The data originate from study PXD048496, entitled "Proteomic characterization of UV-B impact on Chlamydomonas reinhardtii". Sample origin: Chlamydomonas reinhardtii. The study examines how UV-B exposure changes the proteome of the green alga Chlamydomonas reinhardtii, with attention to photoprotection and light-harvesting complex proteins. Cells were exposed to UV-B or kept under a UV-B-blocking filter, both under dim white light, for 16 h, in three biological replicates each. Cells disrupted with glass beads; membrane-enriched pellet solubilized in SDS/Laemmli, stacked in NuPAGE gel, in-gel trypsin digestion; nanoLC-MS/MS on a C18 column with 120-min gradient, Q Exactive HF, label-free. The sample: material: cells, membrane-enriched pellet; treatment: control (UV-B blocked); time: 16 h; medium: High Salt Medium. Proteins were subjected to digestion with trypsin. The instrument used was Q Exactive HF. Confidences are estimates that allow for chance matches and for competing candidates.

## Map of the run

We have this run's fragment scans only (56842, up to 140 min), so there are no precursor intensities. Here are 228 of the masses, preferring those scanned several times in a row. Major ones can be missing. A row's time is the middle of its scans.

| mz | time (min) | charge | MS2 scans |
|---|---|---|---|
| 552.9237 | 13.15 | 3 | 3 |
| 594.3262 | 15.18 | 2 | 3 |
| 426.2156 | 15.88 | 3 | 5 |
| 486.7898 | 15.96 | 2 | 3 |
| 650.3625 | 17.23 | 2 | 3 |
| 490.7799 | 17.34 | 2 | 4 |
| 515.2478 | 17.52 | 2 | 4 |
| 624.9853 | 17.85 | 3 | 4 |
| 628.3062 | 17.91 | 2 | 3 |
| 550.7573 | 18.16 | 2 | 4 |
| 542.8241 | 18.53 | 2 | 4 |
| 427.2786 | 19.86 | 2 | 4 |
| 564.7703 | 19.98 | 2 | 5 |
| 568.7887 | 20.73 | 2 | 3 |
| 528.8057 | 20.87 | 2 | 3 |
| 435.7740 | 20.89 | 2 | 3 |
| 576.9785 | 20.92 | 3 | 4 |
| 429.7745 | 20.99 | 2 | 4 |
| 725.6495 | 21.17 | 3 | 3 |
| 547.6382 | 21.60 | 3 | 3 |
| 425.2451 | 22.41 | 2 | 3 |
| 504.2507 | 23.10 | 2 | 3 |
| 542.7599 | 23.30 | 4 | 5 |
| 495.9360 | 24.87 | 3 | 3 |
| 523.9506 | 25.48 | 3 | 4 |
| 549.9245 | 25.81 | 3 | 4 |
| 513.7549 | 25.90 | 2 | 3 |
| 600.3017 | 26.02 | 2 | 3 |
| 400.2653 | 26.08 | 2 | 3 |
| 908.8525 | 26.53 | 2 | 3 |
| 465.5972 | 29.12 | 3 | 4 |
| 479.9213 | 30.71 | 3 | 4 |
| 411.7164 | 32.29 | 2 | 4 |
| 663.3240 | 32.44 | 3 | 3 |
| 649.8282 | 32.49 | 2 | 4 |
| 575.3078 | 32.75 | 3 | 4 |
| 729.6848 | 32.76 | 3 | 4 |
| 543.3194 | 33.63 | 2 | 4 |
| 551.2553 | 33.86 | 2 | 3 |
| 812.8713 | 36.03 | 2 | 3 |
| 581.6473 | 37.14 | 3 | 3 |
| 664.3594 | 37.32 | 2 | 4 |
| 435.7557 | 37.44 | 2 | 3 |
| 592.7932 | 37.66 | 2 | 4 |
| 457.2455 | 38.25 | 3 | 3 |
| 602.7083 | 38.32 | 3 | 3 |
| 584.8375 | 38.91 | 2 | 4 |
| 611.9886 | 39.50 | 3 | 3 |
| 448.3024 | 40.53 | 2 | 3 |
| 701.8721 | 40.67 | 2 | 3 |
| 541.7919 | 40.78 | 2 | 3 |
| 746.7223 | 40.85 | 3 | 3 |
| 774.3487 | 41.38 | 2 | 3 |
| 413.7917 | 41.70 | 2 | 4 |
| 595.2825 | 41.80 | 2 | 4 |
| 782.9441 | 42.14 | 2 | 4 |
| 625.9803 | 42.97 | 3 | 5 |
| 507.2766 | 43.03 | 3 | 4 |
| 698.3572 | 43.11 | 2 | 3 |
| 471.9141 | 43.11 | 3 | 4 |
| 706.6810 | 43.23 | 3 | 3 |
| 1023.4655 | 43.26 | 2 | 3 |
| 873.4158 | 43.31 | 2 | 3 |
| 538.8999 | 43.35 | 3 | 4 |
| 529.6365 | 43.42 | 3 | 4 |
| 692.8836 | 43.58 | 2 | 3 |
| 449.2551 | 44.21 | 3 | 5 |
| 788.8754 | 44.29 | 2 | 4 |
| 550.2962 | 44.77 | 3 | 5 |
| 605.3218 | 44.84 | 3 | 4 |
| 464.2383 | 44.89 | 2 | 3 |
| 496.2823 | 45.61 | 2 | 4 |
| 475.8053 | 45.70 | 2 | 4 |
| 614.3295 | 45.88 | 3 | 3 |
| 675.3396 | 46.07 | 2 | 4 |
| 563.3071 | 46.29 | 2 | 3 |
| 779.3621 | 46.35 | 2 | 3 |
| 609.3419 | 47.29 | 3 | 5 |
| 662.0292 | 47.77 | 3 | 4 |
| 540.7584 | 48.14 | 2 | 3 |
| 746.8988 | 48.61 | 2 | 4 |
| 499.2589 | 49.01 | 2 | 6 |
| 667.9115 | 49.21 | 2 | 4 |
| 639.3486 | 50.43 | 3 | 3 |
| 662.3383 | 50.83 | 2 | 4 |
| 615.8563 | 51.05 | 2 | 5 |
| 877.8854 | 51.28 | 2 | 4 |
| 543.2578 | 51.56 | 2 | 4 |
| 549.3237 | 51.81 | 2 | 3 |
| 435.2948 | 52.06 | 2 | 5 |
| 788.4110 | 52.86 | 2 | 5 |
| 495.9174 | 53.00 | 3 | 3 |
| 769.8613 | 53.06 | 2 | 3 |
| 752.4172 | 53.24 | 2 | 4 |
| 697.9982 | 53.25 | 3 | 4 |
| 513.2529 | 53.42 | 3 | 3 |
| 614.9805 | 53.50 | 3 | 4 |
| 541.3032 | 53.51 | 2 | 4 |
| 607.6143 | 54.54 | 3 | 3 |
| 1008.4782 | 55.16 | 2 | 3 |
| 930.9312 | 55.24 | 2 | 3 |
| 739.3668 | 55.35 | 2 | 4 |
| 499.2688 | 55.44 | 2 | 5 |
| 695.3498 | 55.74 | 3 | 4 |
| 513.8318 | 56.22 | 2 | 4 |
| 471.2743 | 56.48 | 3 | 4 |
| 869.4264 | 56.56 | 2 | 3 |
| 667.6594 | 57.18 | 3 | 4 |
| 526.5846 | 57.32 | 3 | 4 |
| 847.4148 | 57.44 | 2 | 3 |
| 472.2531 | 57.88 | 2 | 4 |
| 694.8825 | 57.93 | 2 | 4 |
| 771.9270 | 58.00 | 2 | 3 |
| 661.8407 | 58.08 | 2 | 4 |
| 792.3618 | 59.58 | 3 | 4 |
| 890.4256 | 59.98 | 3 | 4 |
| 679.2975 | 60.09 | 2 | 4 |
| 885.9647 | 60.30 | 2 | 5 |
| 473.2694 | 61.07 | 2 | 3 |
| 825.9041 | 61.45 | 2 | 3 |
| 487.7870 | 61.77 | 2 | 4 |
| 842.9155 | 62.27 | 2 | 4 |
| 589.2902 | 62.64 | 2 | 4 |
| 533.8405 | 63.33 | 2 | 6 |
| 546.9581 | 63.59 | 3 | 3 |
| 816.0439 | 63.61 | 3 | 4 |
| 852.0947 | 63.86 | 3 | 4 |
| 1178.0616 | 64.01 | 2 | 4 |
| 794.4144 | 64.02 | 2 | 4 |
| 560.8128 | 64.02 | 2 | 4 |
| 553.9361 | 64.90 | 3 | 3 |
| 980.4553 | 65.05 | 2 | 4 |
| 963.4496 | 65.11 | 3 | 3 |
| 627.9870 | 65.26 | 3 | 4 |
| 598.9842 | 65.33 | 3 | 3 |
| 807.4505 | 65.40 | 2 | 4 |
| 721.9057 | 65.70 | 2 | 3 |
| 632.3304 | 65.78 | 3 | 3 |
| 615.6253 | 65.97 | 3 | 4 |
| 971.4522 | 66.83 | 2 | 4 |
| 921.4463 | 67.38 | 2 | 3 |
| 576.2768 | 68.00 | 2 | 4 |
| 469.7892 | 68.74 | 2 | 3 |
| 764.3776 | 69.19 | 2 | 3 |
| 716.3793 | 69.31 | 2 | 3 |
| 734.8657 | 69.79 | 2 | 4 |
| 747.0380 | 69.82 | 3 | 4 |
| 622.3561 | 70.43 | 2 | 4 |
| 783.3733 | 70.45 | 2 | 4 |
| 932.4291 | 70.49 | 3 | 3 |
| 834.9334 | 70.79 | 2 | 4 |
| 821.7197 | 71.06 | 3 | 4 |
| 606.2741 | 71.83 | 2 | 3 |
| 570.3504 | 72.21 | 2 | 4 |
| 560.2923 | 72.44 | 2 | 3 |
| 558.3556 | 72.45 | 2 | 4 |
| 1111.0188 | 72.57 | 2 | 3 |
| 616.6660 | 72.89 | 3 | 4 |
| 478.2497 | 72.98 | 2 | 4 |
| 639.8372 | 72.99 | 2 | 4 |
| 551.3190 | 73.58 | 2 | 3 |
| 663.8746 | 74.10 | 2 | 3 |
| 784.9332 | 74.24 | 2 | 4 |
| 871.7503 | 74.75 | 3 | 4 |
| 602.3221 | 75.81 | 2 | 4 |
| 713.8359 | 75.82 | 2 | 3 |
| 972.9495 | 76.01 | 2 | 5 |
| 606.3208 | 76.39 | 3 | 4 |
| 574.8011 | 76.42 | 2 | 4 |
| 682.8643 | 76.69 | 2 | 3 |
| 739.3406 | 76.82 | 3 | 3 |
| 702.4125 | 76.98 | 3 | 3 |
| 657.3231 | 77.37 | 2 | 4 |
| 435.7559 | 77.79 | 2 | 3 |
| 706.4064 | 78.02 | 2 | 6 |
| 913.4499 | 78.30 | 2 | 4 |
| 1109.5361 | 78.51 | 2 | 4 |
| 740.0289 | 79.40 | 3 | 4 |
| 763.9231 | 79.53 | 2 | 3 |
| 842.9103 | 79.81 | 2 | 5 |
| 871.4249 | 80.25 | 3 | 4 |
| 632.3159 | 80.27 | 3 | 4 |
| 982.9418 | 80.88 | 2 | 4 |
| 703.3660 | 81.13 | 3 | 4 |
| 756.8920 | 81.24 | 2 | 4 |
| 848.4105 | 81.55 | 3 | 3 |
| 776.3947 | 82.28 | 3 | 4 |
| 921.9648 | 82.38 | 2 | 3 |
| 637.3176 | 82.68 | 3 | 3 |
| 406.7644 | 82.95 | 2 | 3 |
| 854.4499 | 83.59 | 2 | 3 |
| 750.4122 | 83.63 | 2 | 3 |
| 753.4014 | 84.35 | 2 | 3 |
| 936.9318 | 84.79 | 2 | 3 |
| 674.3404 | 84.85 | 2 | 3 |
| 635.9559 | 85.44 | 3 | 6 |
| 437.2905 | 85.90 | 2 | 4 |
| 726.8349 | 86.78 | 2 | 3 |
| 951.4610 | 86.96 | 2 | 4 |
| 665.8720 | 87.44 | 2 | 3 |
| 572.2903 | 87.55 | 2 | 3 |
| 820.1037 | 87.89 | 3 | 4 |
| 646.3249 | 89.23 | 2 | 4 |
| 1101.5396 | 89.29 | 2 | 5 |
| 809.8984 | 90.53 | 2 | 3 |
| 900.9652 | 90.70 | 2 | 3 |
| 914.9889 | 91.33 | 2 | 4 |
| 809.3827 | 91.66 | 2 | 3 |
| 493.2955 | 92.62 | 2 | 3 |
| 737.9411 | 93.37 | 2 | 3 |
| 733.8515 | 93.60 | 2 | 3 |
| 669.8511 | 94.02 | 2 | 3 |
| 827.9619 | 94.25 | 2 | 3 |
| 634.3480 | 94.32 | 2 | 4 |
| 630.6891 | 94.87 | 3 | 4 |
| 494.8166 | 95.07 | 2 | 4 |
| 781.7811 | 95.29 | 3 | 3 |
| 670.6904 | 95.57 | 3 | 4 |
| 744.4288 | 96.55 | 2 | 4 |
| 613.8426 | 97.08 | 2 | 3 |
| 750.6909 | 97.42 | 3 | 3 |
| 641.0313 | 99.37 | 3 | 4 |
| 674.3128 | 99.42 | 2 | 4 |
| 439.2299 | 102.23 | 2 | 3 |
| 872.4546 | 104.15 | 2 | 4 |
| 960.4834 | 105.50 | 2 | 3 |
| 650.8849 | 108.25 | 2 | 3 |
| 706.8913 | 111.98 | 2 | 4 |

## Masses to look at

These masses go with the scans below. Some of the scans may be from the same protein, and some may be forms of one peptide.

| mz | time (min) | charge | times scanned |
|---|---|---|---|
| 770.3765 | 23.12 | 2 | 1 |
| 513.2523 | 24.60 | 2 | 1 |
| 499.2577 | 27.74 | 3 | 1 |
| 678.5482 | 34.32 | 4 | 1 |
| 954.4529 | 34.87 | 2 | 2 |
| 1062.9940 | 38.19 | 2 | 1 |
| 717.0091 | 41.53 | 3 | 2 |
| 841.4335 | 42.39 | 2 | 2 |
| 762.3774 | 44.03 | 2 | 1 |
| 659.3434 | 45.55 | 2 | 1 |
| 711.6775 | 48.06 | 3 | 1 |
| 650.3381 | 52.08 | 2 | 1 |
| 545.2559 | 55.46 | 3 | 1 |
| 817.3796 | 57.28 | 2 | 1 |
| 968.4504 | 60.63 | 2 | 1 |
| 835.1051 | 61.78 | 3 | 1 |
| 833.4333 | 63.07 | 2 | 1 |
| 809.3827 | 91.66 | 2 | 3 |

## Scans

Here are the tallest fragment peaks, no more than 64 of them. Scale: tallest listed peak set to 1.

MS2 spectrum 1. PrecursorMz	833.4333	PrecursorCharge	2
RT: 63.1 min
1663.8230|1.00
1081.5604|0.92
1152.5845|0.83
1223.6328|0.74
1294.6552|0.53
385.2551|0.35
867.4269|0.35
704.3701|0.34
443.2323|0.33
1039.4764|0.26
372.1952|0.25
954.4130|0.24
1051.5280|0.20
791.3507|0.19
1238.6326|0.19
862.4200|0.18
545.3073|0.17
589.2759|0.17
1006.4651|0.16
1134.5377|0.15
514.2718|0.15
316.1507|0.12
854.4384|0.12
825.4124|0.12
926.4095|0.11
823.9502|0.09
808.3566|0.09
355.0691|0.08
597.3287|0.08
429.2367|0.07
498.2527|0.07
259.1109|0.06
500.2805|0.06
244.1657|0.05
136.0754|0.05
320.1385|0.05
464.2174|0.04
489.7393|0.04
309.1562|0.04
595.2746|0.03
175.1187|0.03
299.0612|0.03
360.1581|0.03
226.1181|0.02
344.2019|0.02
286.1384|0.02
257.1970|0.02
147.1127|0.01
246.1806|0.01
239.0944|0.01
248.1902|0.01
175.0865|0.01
Candidate: (+27.99)-MVLAAAGAVNHDELVK [75%]
Marked peaks: 147.1127 y1; 246.1806 y2; 259.1109 b2; 344.2019 a3; 372.1952 b3; 443.2323 b4; 514.2718 b5; 854.4384 y7; 1081.5604 y10; 1152.5845 y11; 1223.6328 y12; 1294.6552 y13

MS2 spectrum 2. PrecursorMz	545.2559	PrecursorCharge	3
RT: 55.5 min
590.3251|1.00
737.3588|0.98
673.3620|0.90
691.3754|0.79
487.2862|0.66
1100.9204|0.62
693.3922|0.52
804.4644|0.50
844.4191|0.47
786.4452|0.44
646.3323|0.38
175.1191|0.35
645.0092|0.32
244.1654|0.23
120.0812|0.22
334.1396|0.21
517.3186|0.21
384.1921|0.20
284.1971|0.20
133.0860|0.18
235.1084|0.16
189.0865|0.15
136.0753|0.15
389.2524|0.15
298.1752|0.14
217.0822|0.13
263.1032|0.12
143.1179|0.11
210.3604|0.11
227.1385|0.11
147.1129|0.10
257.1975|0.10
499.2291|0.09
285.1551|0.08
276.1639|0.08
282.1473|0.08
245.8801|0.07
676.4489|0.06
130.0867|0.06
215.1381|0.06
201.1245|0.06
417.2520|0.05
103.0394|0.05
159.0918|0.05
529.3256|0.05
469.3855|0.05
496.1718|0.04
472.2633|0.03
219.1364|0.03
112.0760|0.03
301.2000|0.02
Candidate: SEDFAYAIM(+15.99)SNLTR [90%]
Marked peaks: 120.0812 immonium F; 136.0753 immonium Y; 175.1191 y1; 189.0865 a2; 217.0822 b2; 276.1639 y2; 334.1396 int. DFA; 389.2524 y3; 590.3251 y5; 673.3620 y6-CH4SO; 737.3588 y6; 786.4452 y7-CH4SO
Probably co-isolated: VALIGFPSVGK/2 at m/z 544.33, with 147.1129 y1; 284.1971 b3; 487.2862 y5; 691.3754 y7; 804.4644 y8

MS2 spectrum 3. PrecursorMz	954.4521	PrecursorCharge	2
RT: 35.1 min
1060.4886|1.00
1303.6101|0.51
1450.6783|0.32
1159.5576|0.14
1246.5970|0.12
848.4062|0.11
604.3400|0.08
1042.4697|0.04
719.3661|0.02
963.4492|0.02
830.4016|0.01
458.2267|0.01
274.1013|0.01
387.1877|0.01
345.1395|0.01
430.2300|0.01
Candidate: LASDAFGSVPDEDAATSVR [99%]
Marked peaks: 274.1013 int. ASD; 345.1395 int. ASDA; 387.1877 b4; 430.2300 a5; 458.2267 b5; 604.3400 y6; 719.3661 y7; 830.4016 b9-H2O; 848.4062 b9; 963.4492 y9; 1042.4697 b11-H2O; 1060.4886 b11; 1159.5576 y11; 1246.5970 y12; 1303.6101 y13; 1450.6783 y14

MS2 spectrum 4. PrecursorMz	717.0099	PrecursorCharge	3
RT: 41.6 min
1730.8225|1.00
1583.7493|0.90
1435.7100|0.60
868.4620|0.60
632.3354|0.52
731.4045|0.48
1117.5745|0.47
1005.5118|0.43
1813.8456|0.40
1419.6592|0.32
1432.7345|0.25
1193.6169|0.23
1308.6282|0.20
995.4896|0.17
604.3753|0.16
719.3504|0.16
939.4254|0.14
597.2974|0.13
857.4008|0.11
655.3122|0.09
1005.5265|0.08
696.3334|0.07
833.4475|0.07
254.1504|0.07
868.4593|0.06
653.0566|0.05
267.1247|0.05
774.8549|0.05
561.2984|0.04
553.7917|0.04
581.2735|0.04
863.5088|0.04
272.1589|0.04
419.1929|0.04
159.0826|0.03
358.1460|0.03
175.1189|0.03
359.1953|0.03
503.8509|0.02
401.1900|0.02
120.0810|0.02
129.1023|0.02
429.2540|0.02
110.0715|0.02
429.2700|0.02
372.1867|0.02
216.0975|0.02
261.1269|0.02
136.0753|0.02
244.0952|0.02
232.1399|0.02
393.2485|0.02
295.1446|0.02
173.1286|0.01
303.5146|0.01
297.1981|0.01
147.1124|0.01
Candidate: ASLM(+15.99)FFQDSTHHVAESIGR [99%]
Marked peaks: 110.0715 immonium H; 120.0810 immonium F; 175.1189 y1; 232.1399 y2; 254.1504 b3-H2O; 261.1269 int. LM(+15.99); 272.1589 b3; 295.1446 int. FF; 401.1900 b4-H2O; 419.1929 b4; 553.7917 y10²⁺; 561.2984 y5; 597.2974 y11²⁺; 632.3354 y6; 731.4045 y7; 857.4008 y15-NH3²⁺; 868.4620 y8; 939.4254 y16²⁺; 1005.5265 y9; 1193.6169 y11; 1308.6282 y12; 1419.6592 y13-NH3; 1583.7493 y14; 1730.8225 y15

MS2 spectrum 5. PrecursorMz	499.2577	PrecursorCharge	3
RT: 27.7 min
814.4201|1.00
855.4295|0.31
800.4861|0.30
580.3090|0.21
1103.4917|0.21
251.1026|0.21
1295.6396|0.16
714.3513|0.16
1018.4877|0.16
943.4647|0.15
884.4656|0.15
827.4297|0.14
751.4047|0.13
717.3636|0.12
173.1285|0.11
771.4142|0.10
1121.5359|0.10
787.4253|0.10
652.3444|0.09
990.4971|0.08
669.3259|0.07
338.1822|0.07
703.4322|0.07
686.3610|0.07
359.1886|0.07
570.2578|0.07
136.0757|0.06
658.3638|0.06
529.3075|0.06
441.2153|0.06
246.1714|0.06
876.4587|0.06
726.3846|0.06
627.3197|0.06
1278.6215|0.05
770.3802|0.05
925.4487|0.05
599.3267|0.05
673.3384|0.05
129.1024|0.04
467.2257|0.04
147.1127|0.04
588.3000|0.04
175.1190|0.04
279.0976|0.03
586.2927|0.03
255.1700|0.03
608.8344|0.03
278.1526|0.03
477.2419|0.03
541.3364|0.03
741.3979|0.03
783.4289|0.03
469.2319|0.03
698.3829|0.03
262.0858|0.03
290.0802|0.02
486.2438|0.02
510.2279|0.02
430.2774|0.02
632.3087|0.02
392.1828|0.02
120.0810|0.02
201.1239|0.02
Candidate: SINRDQLVEYMK [99%]
Marked peaks: 129.1024 y1-H2O; 136.0757 immonium Y; 147.1127 y1; 173.1285 a2; 201.1239 b2; 278.1526 y2; 441.2153 y3; 570.2578 y4; 586.2927 b5; 669.3259 y5; 686.3610 a6; 714.3513 b6; 827.4297 b7; 1278.6215 y10-NH3; 1295.6396 y10
Probably co-isolated: DYIC(+57.02)EPHLEYR/3 at m/z 498.89, with 175.1190 y1; 279.0976 b2; 338.1822 y2; 392.1828 b3; 467.2257 y3; 580.3090 y4; 717.3636 y5; 814.4201 y6; 943.4647 y7; 1103.4917 y8

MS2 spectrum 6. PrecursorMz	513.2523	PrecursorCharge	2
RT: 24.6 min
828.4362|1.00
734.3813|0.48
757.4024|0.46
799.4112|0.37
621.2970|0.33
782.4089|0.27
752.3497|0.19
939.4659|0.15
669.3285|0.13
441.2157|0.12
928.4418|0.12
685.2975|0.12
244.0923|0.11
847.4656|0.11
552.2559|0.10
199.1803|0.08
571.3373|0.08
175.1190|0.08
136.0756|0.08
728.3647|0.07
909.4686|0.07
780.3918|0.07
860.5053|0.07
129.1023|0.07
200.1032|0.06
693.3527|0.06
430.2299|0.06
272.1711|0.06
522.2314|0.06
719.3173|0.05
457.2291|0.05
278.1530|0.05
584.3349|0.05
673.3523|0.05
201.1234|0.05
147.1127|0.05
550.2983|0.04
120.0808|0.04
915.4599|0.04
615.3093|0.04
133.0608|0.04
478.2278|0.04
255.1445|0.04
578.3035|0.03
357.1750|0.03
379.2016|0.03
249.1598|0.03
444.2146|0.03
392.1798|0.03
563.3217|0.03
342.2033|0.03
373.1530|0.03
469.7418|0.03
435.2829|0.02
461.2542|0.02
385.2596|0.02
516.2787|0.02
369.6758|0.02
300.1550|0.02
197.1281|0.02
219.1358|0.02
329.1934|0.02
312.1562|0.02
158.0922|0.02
Relative to scan 5, the neutral mass is about 470.26 Da lighter. Recurring here: that scan's y1, y2, y3 and y5. Shifted by that mass: scan 5's b6 to 244.0923 (b2 here), b7 to 357.1750 (b3 here).
Candidate: DQLVEYMK [98%]
Marked peaks: 129.1023 y1-H2O; 136.0756 immonium Y; 147.1127 y1; 244.0923 b2; 278.1530 y2; 357.1750 b3; 441.2157 y3; 669.3285 y5; 782.4089 y6

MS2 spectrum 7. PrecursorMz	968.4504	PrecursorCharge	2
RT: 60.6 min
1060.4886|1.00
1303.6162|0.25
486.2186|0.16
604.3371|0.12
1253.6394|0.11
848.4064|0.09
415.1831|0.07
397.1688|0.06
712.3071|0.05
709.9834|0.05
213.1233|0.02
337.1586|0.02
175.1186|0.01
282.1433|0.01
Candidate: (+27.99)-LASDAFGSVPDEDAATSVR [40%]
Marked peaks: 175.1186 y1; 213.1233 b2; 282.1433 b3-H2O; 397.1688 b4-H2O; 415.1831 b4; 486.2186 b5; 604.3371 y6; 848.4064 y8; 1060.4886 y10; 1303.6162 y13

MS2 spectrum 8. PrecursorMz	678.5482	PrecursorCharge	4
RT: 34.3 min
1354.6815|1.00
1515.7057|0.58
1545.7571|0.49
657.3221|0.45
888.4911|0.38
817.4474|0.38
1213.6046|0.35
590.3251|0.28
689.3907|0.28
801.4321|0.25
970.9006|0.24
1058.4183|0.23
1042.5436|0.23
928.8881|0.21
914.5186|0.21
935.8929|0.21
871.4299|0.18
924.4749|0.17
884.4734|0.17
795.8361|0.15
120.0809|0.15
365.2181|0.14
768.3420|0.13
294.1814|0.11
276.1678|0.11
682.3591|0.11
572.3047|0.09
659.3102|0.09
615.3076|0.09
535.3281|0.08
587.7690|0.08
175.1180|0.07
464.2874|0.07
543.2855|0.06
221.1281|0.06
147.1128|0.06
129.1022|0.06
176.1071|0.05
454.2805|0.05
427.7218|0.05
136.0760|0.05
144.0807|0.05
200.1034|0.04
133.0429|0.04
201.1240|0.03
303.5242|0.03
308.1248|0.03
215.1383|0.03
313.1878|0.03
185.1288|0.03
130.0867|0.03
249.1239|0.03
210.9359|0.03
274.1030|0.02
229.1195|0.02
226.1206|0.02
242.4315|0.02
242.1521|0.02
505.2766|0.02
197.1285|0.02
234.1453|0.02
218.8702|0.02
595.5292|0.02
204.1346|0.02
Candidate: FTGSYVHDRFPDASEC(+57.02)C(+57.02)M(+15.99)AVAFK [90%]
Marked peaks: 120.0809 immonium F; 129.1022 y1-H2O; 130.0867 y1-NH3; 133.0429 immonium C(cam); 136.0760 immonium Y; 147.1128 y1; 221.1281 a2; 249.1239 b2; 294.1814 y2; 365.2181 y3; 464.2874 y4; 535.3281 y5; 682.3591 y6
Probably co-isolated: REEEILTAQAAQVSSQIR/3 at m/z 677.03, with 175.1180 y1; 590.3251 y5; 657.3221 b5; 689.3907 y6; 817.4474 y7; 888.4911 y8

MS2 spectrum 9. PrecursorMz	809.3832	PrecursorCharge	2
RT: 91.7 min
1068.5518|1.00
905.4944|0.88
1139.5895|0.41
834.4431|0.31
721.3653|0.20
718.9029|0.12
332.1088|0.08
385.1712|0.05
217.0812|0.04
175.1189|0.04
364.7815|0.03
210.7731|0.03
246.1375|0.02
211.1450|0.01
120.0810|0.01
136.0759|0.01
Against scan 2, this peptide measures about 15.99 Da lighter. Shared peaks include that scan's b2 and y1. Shifted by that mass: scan 2's y6 to 721.3653.
Candidate: SEDFAYAIMSNLTR [99%]
Marked peaks: 120.0810 immonium F; 136.0759 immonium Y; 175.1189 y1; 217.0812 b2; 332.1088 b3; 721.3653 y6; 834.4431 y7; 905.4944 y8; 1068.5518 y9; 1139.5895 y10

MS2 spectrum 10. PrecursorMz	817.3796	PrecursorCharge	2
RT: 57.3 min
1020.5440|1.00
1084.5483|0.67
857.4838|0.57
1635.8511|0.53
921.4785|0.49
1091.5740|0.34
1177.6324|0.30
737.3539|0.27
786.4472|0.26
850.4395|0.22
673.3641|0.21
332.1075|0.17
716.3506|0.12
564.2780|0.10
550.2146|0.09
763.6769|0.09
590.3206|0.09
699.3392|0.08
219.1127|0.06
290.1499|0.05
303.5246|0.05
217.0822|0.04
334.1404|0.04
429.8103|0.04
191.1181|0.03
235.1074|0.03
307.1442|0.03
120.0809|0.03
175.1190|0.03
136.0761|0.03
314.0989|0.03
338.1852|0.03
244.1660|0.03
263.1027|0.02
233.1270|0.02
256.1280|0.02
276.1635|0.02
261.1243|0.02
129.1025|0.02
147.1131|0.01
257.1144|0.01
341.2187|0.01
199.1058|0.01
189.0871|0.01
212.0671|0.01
The same neutral mass as scan 2, at another charge, but 2 min later. Shared peaks include that scan's b2, y1, y2, y5 and y6.
Candidate: SEDFAYAIM(+15.99)SNLTR [99%]
Marked peaks: 120.0809 immonium F; 136.0761 immonium Y; 175.1190 y1; 189.0871 a2; 217.0822 b2; 276.1635 y2; 314.0989 b3-H2O; 332.1075 b3; 334.1404 int. DFA; 550.2146 b5; 590.3206 y5; 673.3641 y6-CH4SO; 737.3539 y6; 786.4472 y7-CH4SO; 850.4395 y7; 857.4838 y8-CH4SO; 921.4785 y8; 1020.5440 y9-CH4SO; 1084.5483 y9; 1091.5740 y10-CH4SO

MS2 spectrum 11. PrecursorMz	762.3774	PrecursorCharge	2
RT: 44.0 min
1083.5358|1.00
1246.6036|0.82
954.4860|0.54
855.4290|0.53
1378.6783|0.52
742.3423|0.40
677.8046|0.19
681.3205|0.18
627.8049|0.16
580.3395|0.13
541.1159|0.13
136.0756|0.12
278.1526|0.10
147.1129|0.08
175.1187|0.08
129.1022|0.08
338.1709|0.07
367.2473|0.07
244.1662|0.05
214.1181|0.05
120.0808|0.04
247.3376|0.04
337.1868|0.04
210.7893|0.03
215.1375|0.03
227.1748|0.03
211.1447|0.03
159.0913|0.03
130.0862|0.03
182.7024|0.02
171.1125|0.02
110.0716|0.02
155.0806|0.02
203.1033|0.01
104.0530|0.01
Compared with scan 5, this peptide measures about 27.99 Da heavier. Recurring here: that scan's y1 and y2. Shifted by that mass: that scan's b6 to 742.3423, b7 to 855.4290.
Candidate: (+27.99)-SINRDQLVEYMK [80%]
Marked peaks: 104.0530 immonium M; 129.1022 y1-H2O; 130.0862 y1-NH3; 136.0756 immonium Y; 147.1129 y1; 278.1526 y2; 742.3423 b6; 855.4290 b7; 954.4860 b8; 1083.5358 b9; 1246.6036 b10

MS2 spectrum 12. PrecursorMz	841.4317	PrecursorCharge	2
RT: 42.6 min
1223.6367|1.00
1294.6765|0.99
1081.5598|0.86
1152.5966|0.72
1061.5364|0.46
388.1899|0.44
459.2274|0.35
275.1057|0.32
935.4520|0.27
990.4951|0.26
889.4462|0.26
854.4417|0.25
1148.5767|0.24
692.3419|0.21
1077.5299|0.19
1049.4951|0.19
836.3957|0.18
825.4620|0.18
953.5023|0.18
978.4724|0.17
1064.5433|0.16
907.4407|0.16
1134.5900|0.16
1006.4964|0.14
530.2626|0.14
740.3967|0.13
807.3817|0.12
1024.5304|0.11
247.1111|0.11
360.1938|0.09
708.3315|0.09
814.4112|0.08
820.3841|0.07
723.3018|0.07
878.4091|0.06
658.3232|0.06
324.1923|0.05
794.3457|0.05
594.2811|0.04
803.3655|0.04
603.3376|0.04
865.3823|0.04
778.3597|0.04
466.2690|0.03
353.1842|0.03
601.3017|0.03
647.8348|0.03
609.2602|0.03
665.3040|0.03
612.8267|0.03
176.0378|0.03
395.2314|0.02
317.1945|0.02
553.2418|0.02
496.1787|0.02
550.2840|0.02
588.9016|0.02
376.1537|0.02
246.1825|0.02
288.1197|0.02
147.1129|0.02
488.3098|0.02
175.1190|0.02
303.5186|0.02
Candidate: (+27.99)-M(+15.99)VLAAAGAVNHDELVK [90%]
Marked peaks: 147.1129 y1; 176.0378 b1; 246.1825 y2; 247.1111 a2; 275.1057 b2; 324.1923 b3-CH4SO; 360.1938 a3; 388.1899 b3; 395.2314 b4-CH4SO; 459.2274 b4; 466.2690 b5-CH4SO; 488.3098 y4; 496.1787 int. NHDE; 530.2626 b5; 601.3017 b6; 603.3376 y5; 647.8348 y13²⁺; 658.3232 b7; 740.3967 y6; 854.4417 y7; 953.5023 y8; 1024.5304 y9; 1061.5364 b11-H2O; 1064.5433 y10-NH3; 1081.5598 y10; 1134.5900 y11-H2O; 1152.5966 y11; 1223.6367 y12; 1294.6765 y13

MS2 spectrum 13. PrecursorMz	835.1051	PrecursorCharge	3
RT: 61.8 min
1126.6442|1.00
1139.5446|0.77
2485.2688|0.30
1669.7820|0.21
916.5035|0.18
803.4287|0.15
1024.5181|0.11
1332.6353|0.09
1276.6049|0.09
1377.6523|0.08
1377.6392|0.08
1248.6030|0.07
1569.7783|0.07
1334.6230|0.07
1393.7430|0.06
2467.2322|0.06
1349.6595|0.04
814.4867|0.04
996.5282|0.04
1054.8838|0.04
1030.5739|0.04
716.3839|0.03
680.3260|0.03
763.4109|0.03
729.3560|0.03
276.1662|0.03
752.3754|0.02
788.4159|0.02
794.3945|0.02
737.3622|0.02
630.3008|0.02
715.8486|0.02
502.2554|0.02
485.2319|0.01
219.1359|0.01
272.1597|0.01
Candidate: (+27.99)-FSNPRPSPIDHTPLLSTLPETR [35%]
Marked peaks: 276.1662 y2; 485.2319 y4-NH3; 502.2554 y4; 630.3008 b5; 680.3260 b12-H2O²⁺; 716.3839 y6; 788.4159 y14-NH3²⁺; 794.3945 b14²⁺; 803.4287 y7; 916.5035 y8; 996.5282 a9; 1024.5181 b9; 1126.6442 y10; 1139.5446 b10; 1248.6030 a11; 1276.6049 b11; 1349.6595 a12; 1377.6523 b12; 1569.7783 b14-H2O

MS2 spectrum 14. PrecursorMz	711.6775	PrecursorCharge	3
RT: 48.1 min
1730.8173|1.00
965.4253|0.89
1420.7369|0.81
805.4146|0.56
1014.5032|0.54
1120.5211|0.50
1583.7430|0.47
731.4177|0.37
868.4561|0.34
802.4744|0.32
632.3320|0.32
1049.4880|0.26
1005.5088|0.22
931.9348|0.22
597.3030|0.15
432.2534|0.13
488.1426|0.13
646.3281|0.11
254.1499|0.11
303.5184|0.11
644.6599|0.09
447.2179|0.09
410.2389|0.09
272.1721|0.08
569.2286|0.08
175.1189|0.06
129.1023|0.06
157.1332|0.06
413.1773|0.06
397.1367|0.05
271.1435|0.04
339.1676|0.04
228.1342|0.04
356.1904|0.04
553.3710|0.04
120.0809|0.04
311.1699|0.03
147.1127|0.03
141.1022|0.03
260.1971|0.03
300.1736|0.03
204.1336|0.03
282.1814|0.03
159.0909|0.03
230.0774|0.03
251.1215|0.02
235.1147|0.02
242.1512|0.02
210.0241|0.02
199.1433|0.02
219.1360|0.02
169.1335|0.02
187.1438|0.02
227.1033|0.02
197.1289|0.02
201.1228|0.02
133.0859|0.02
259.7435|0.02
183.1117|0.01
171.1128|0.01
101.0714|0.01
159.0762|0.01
Compared with scan 4, this peptide measures about 16.00 Da lighter. Shared peaks include that scan's y1, y6, y8, y9, y11²⁺, y14 and y15.
Candidate: ASLMFFQDSTHHVAESIGR [99%]
Marked peaks: 101.0714 immonium Q; 120.0809 immonium F; 159.0762 b2; 175.1189 y1; 254.1499 b3-H2O; 432.2534 y4; 597.3030 y11²⁺; 632.3320 y6; 868.4561 y8; 1005.5088 y9; 1583.7430 y14; 1730.8173 y15

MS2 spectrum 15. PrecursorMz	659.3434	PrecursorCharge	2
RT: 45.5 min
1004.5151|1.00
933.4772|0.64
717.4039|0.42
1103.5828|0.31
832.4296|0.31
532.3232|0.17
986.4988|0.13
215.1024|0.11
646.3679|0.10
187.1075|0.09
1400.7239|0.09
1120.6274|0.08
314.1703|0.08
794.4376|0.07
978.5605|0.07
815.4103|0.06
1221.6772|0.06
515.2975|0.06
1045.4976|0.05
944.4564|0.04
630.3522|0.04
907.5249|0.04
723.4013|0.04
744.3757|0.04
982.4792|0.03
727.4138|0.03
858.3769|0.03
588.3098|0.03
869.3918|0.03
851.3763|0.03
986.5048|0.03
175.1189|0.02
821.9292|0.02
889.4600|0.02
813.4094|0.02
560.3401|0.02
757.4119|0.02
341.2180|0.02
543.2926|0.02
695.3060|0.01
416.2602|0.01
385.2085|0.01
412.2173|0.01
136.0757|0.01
Candidate: DVVATDANPFLR [99%]
Marked peaks: 175.1189 y1; 187.1075 a2; 215.1024 b2; 314.1703 b3; 385.2085 b4; 515.2975 y4-NH3; 532.3232 y4; 543.2926 y10-H2O²⁺; 646.3679 y5; 717.4039 y6; 815.4103 y7-NH3; 832.4296 y7; 933.4772 y8; 986.5048 y9-H2O; 1004.5151 y9; 1103.5828 y10

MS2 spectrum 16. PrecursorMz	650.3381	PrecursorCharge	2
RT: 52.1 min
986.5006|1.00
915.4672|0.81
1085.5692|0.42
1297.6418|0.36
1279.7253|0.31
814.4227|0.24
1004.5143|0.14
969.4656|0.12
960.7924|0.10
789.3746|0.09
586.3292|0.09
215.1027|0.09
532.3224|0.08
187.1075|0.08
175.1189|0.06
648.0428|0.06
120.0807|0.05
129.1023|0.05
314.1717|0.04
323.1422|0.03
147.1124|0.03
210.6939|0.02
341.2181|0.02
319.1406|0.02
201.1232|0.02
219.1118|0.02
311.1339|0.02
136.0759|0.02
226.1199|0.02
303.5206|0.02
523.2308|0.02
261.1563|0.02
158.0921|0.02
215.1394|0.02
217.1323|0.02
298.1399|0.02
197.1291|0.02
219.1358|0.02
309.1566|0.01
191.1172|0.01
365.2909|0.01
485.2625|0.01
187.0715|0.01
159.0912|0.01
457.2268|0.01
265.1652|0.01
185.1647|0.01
Relative to scan 15, the neutral mass is about 18.01 Da lighter. The peaks in common include that scan's b2, b3, y1 and y4. Shifted by that mass: that scan's y7 to 814.4227, y8 to 915.4672, y9 to 986.5006, y10 to 1085.5692.
Candidate: DVVATD(-18.01)ANPFLR [85%]
Marked peaks: 120.0807 immonium F; 158.0921 y1-NH3; 175.1189 y1; 187.1075 a2; 215.1027 b2; 314.1717 b3; 532.3224 y4; 814.4227 y7; 915.4672 y8; 969.4656 y9-NH3; 986.5006 y9; 1085.5692 y10

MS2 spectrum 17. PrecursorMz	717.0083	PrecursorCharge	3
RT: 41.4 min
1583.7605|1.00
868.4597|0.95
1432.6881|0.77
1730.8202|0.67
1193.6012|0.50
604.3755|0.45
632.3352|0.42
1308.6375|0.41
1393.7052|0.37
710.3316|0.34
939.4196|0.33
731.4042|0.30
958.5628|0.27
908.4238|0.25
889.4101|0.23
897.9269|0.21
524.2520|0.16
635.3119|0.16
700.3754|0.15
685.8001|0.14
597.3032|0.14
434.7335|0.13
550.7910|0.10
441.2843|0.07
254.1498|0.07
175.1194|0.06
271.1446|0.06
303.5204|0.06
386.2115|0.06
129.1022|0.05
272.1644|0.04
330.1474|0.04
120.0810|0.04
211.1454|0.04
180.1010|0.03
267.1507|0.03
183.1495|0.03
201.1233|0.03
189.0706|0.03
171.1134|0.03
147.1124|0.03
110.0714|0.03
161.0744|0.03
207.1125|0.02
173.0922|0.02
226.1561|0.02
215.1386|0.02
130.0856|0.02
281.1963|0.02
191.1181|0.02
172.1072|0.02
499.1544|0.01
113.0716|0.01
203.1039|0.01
The same precursor as scan 4 and at about the same time. Shared peaks include scan 4's y7, y8, y11, y11²⁺, y12, y14, y15 and y16²⁺.
Candidate: ASLM(+15.99)FFQDSTHHVAESIGR [99%]
Marked peaks: 110.0714 immonium H; 120.0810 immonium F; 171.1134 int. VA; 175.1194 y1; 201.1233 int. SL; 254.1498 b3-H2O; 272.1644 b3; 434.7335 y8²⁺; 597.3032 y11²⁺; 632.3352 y6; 710.3316 y13-NH3²⁺; 731.4042 y7; 868.4597 y8; 939.4196 y16²⁺; 1193.6012 y11; 1308.6375 y12; 1583.7605 y14; 1730.8202 y15

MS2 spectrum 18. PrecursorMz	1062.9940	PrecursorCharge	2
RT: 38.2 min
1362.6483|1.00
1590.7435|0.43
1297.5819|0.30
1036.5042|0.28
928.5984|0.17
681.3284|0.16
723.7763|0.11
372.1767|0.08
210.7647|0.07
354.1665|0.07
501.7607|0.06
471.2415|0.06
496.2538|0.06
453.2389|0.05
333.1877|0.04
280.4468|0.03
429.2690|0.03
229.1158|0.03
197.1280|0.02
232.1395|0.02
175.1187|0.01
Candidate: ELEVEVENM(+15.99)GGQLNAYTGR [99%]
Marked peaks: 175.1187 y1; 232.1395 y2; 333.1877 y3; 354.1665 b3-H2O; 372.1767 b3; 453.2389 b4-H2O; 471.2415 b4; 496.2538 y4; 681.3284 y6; 1036.5042 y10; 1297.5819 y12; 1590.7435 y15-CH4SO

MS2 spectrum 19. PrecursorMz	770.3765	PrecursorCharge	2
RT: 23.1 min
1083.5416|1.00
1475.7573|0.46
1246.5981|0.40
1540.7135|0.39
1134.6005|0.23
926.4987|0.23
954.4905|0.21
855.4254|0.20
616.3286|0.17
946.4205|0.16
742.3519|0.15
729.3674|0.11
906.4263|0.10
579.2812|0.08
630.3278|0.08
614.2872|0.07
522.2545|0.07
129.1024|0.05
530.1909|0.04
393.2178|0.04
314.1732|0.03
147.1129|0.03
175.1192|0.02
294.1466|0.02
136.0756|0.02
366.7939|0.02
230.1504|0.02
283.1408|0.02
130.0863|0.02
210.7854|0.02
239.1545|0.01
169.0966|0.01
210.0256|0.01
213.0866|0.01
Candidate: (+27.99)-SINRDQLVEYM(+15.99)K [85%]
Marked peaks: 129.1024 y1-H2O; 130.0863 y1-NH3; 136.0756 immonium Y; 147.1129 y1; 230.1504 y2-CH4SO; 294.1466 y2; 522.2545 y4-CH4SO; 614.2872 b5; 742.3519 b6; 855.4254 b7; 926.4987 a8; 954.4905 b8; 1083.5416 b9; 1246.5981 b10

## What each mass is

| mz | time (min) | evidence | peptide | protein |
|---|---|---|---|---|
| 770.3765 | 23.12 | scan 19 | (+27.99)-SINRDQLVEYM(+15.99)K | mitochondrial processing peptidase (A8J5P7) |
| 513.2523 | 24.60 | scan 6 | DQLVEYMK | mitochondrial processing peptidase (A8J5P7) |
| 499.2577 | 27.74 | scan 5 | SINRDQLVEYMK | mitochondrial processing peptidase (A8J5P7) |
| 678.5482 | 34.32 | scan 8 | FTGSYVHDRFPDASEC(+57.02)C(+57.02)M(+15.99)AVAFK | mitochondrial processing peptidase (A8J5P7) |
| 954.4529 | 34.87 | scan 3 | LASDAFGSVPDEDAATSVR | mitochondrial processing peptidase (A8J5P7) |
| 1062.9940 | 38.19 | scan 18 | ELEVEVENM(+15.99)GGQLNAYTGR | mitochondrial processing peptidase (A8J5P7) |
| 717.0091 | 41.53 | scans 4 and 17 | ASLM(+15.99)FFQDSTHHVAESIGR | mitochondrial processing peptidase (A8J5P7) |
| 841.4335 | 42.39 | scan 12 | (+27.99)-M(+15.99)VLAAAGAVNHDELVK | mitochondrial processing peptidase (A8J5P7) |
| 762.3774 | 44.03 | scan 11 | (+27.99)-SINRDQLVEYMK (uncertain) | mitochondrial processing peptidase (A8J5P7), if the peptide is right |
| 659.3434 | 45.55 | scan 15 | DVVATDANPFLR | mitochondrial processing peptidase (A8J5P7) |
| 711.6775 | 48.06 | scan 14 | ASLMFFQDSTHHVAESIGR | mitochondrial processing peptidase (A8J5P7) |
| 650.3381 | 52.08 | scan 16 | DVVATD(-18.01)ANPFLR | mitochondrial processing peptidase (A8J5P7) |
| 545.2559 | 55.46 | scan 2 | SEDFAYAIM(+15.99)SNLTR | mitochondrial processing peptidase (A8J5P7) |
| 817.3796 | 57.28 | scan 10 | SEDFAYAIM(+15.99)SNLTR | mitochondrial processing peptidase (A8J5P7) |
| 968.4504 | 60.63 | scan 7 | (+27.99)-LASDAFGSVPDEDAATSVR (only a guess) | mitochondrial processing peptidase (A8J5P7), if the peptide is right |
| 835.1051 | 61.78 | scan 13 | (+27.99)-FSNPRPSPIDHTPLLSTLPETR (only a guess) | mitochondrial processing peptidase (A8J5P7), if the peptide is right |
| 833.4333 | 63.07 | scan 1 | (+27.99)-MVLAAAGAVNHDELVK (uncertain) | mitochondrial processing peptidase (A8J5P7), if the peptide is right |
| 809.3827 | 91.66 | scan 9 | SEDFAYAIMSNLTR | mitochondrial processing peptidase (A8J5P7) |

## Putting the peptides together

- Scans 2, 3, 4, 5, 6, 8, 9, 10, 12, 14, 15, 16, 17, 18 and 19: 9 peptides of mitochondrial processing peptidase (CHLRE_12g523850v5, A8J5P7). These scans cover residues 27-38, 120-138, 222-233, 241-275, 285-307, 380-393 and 412-430 of its 495 residues. Scans 1, 7, 11 and 13 may belong here too.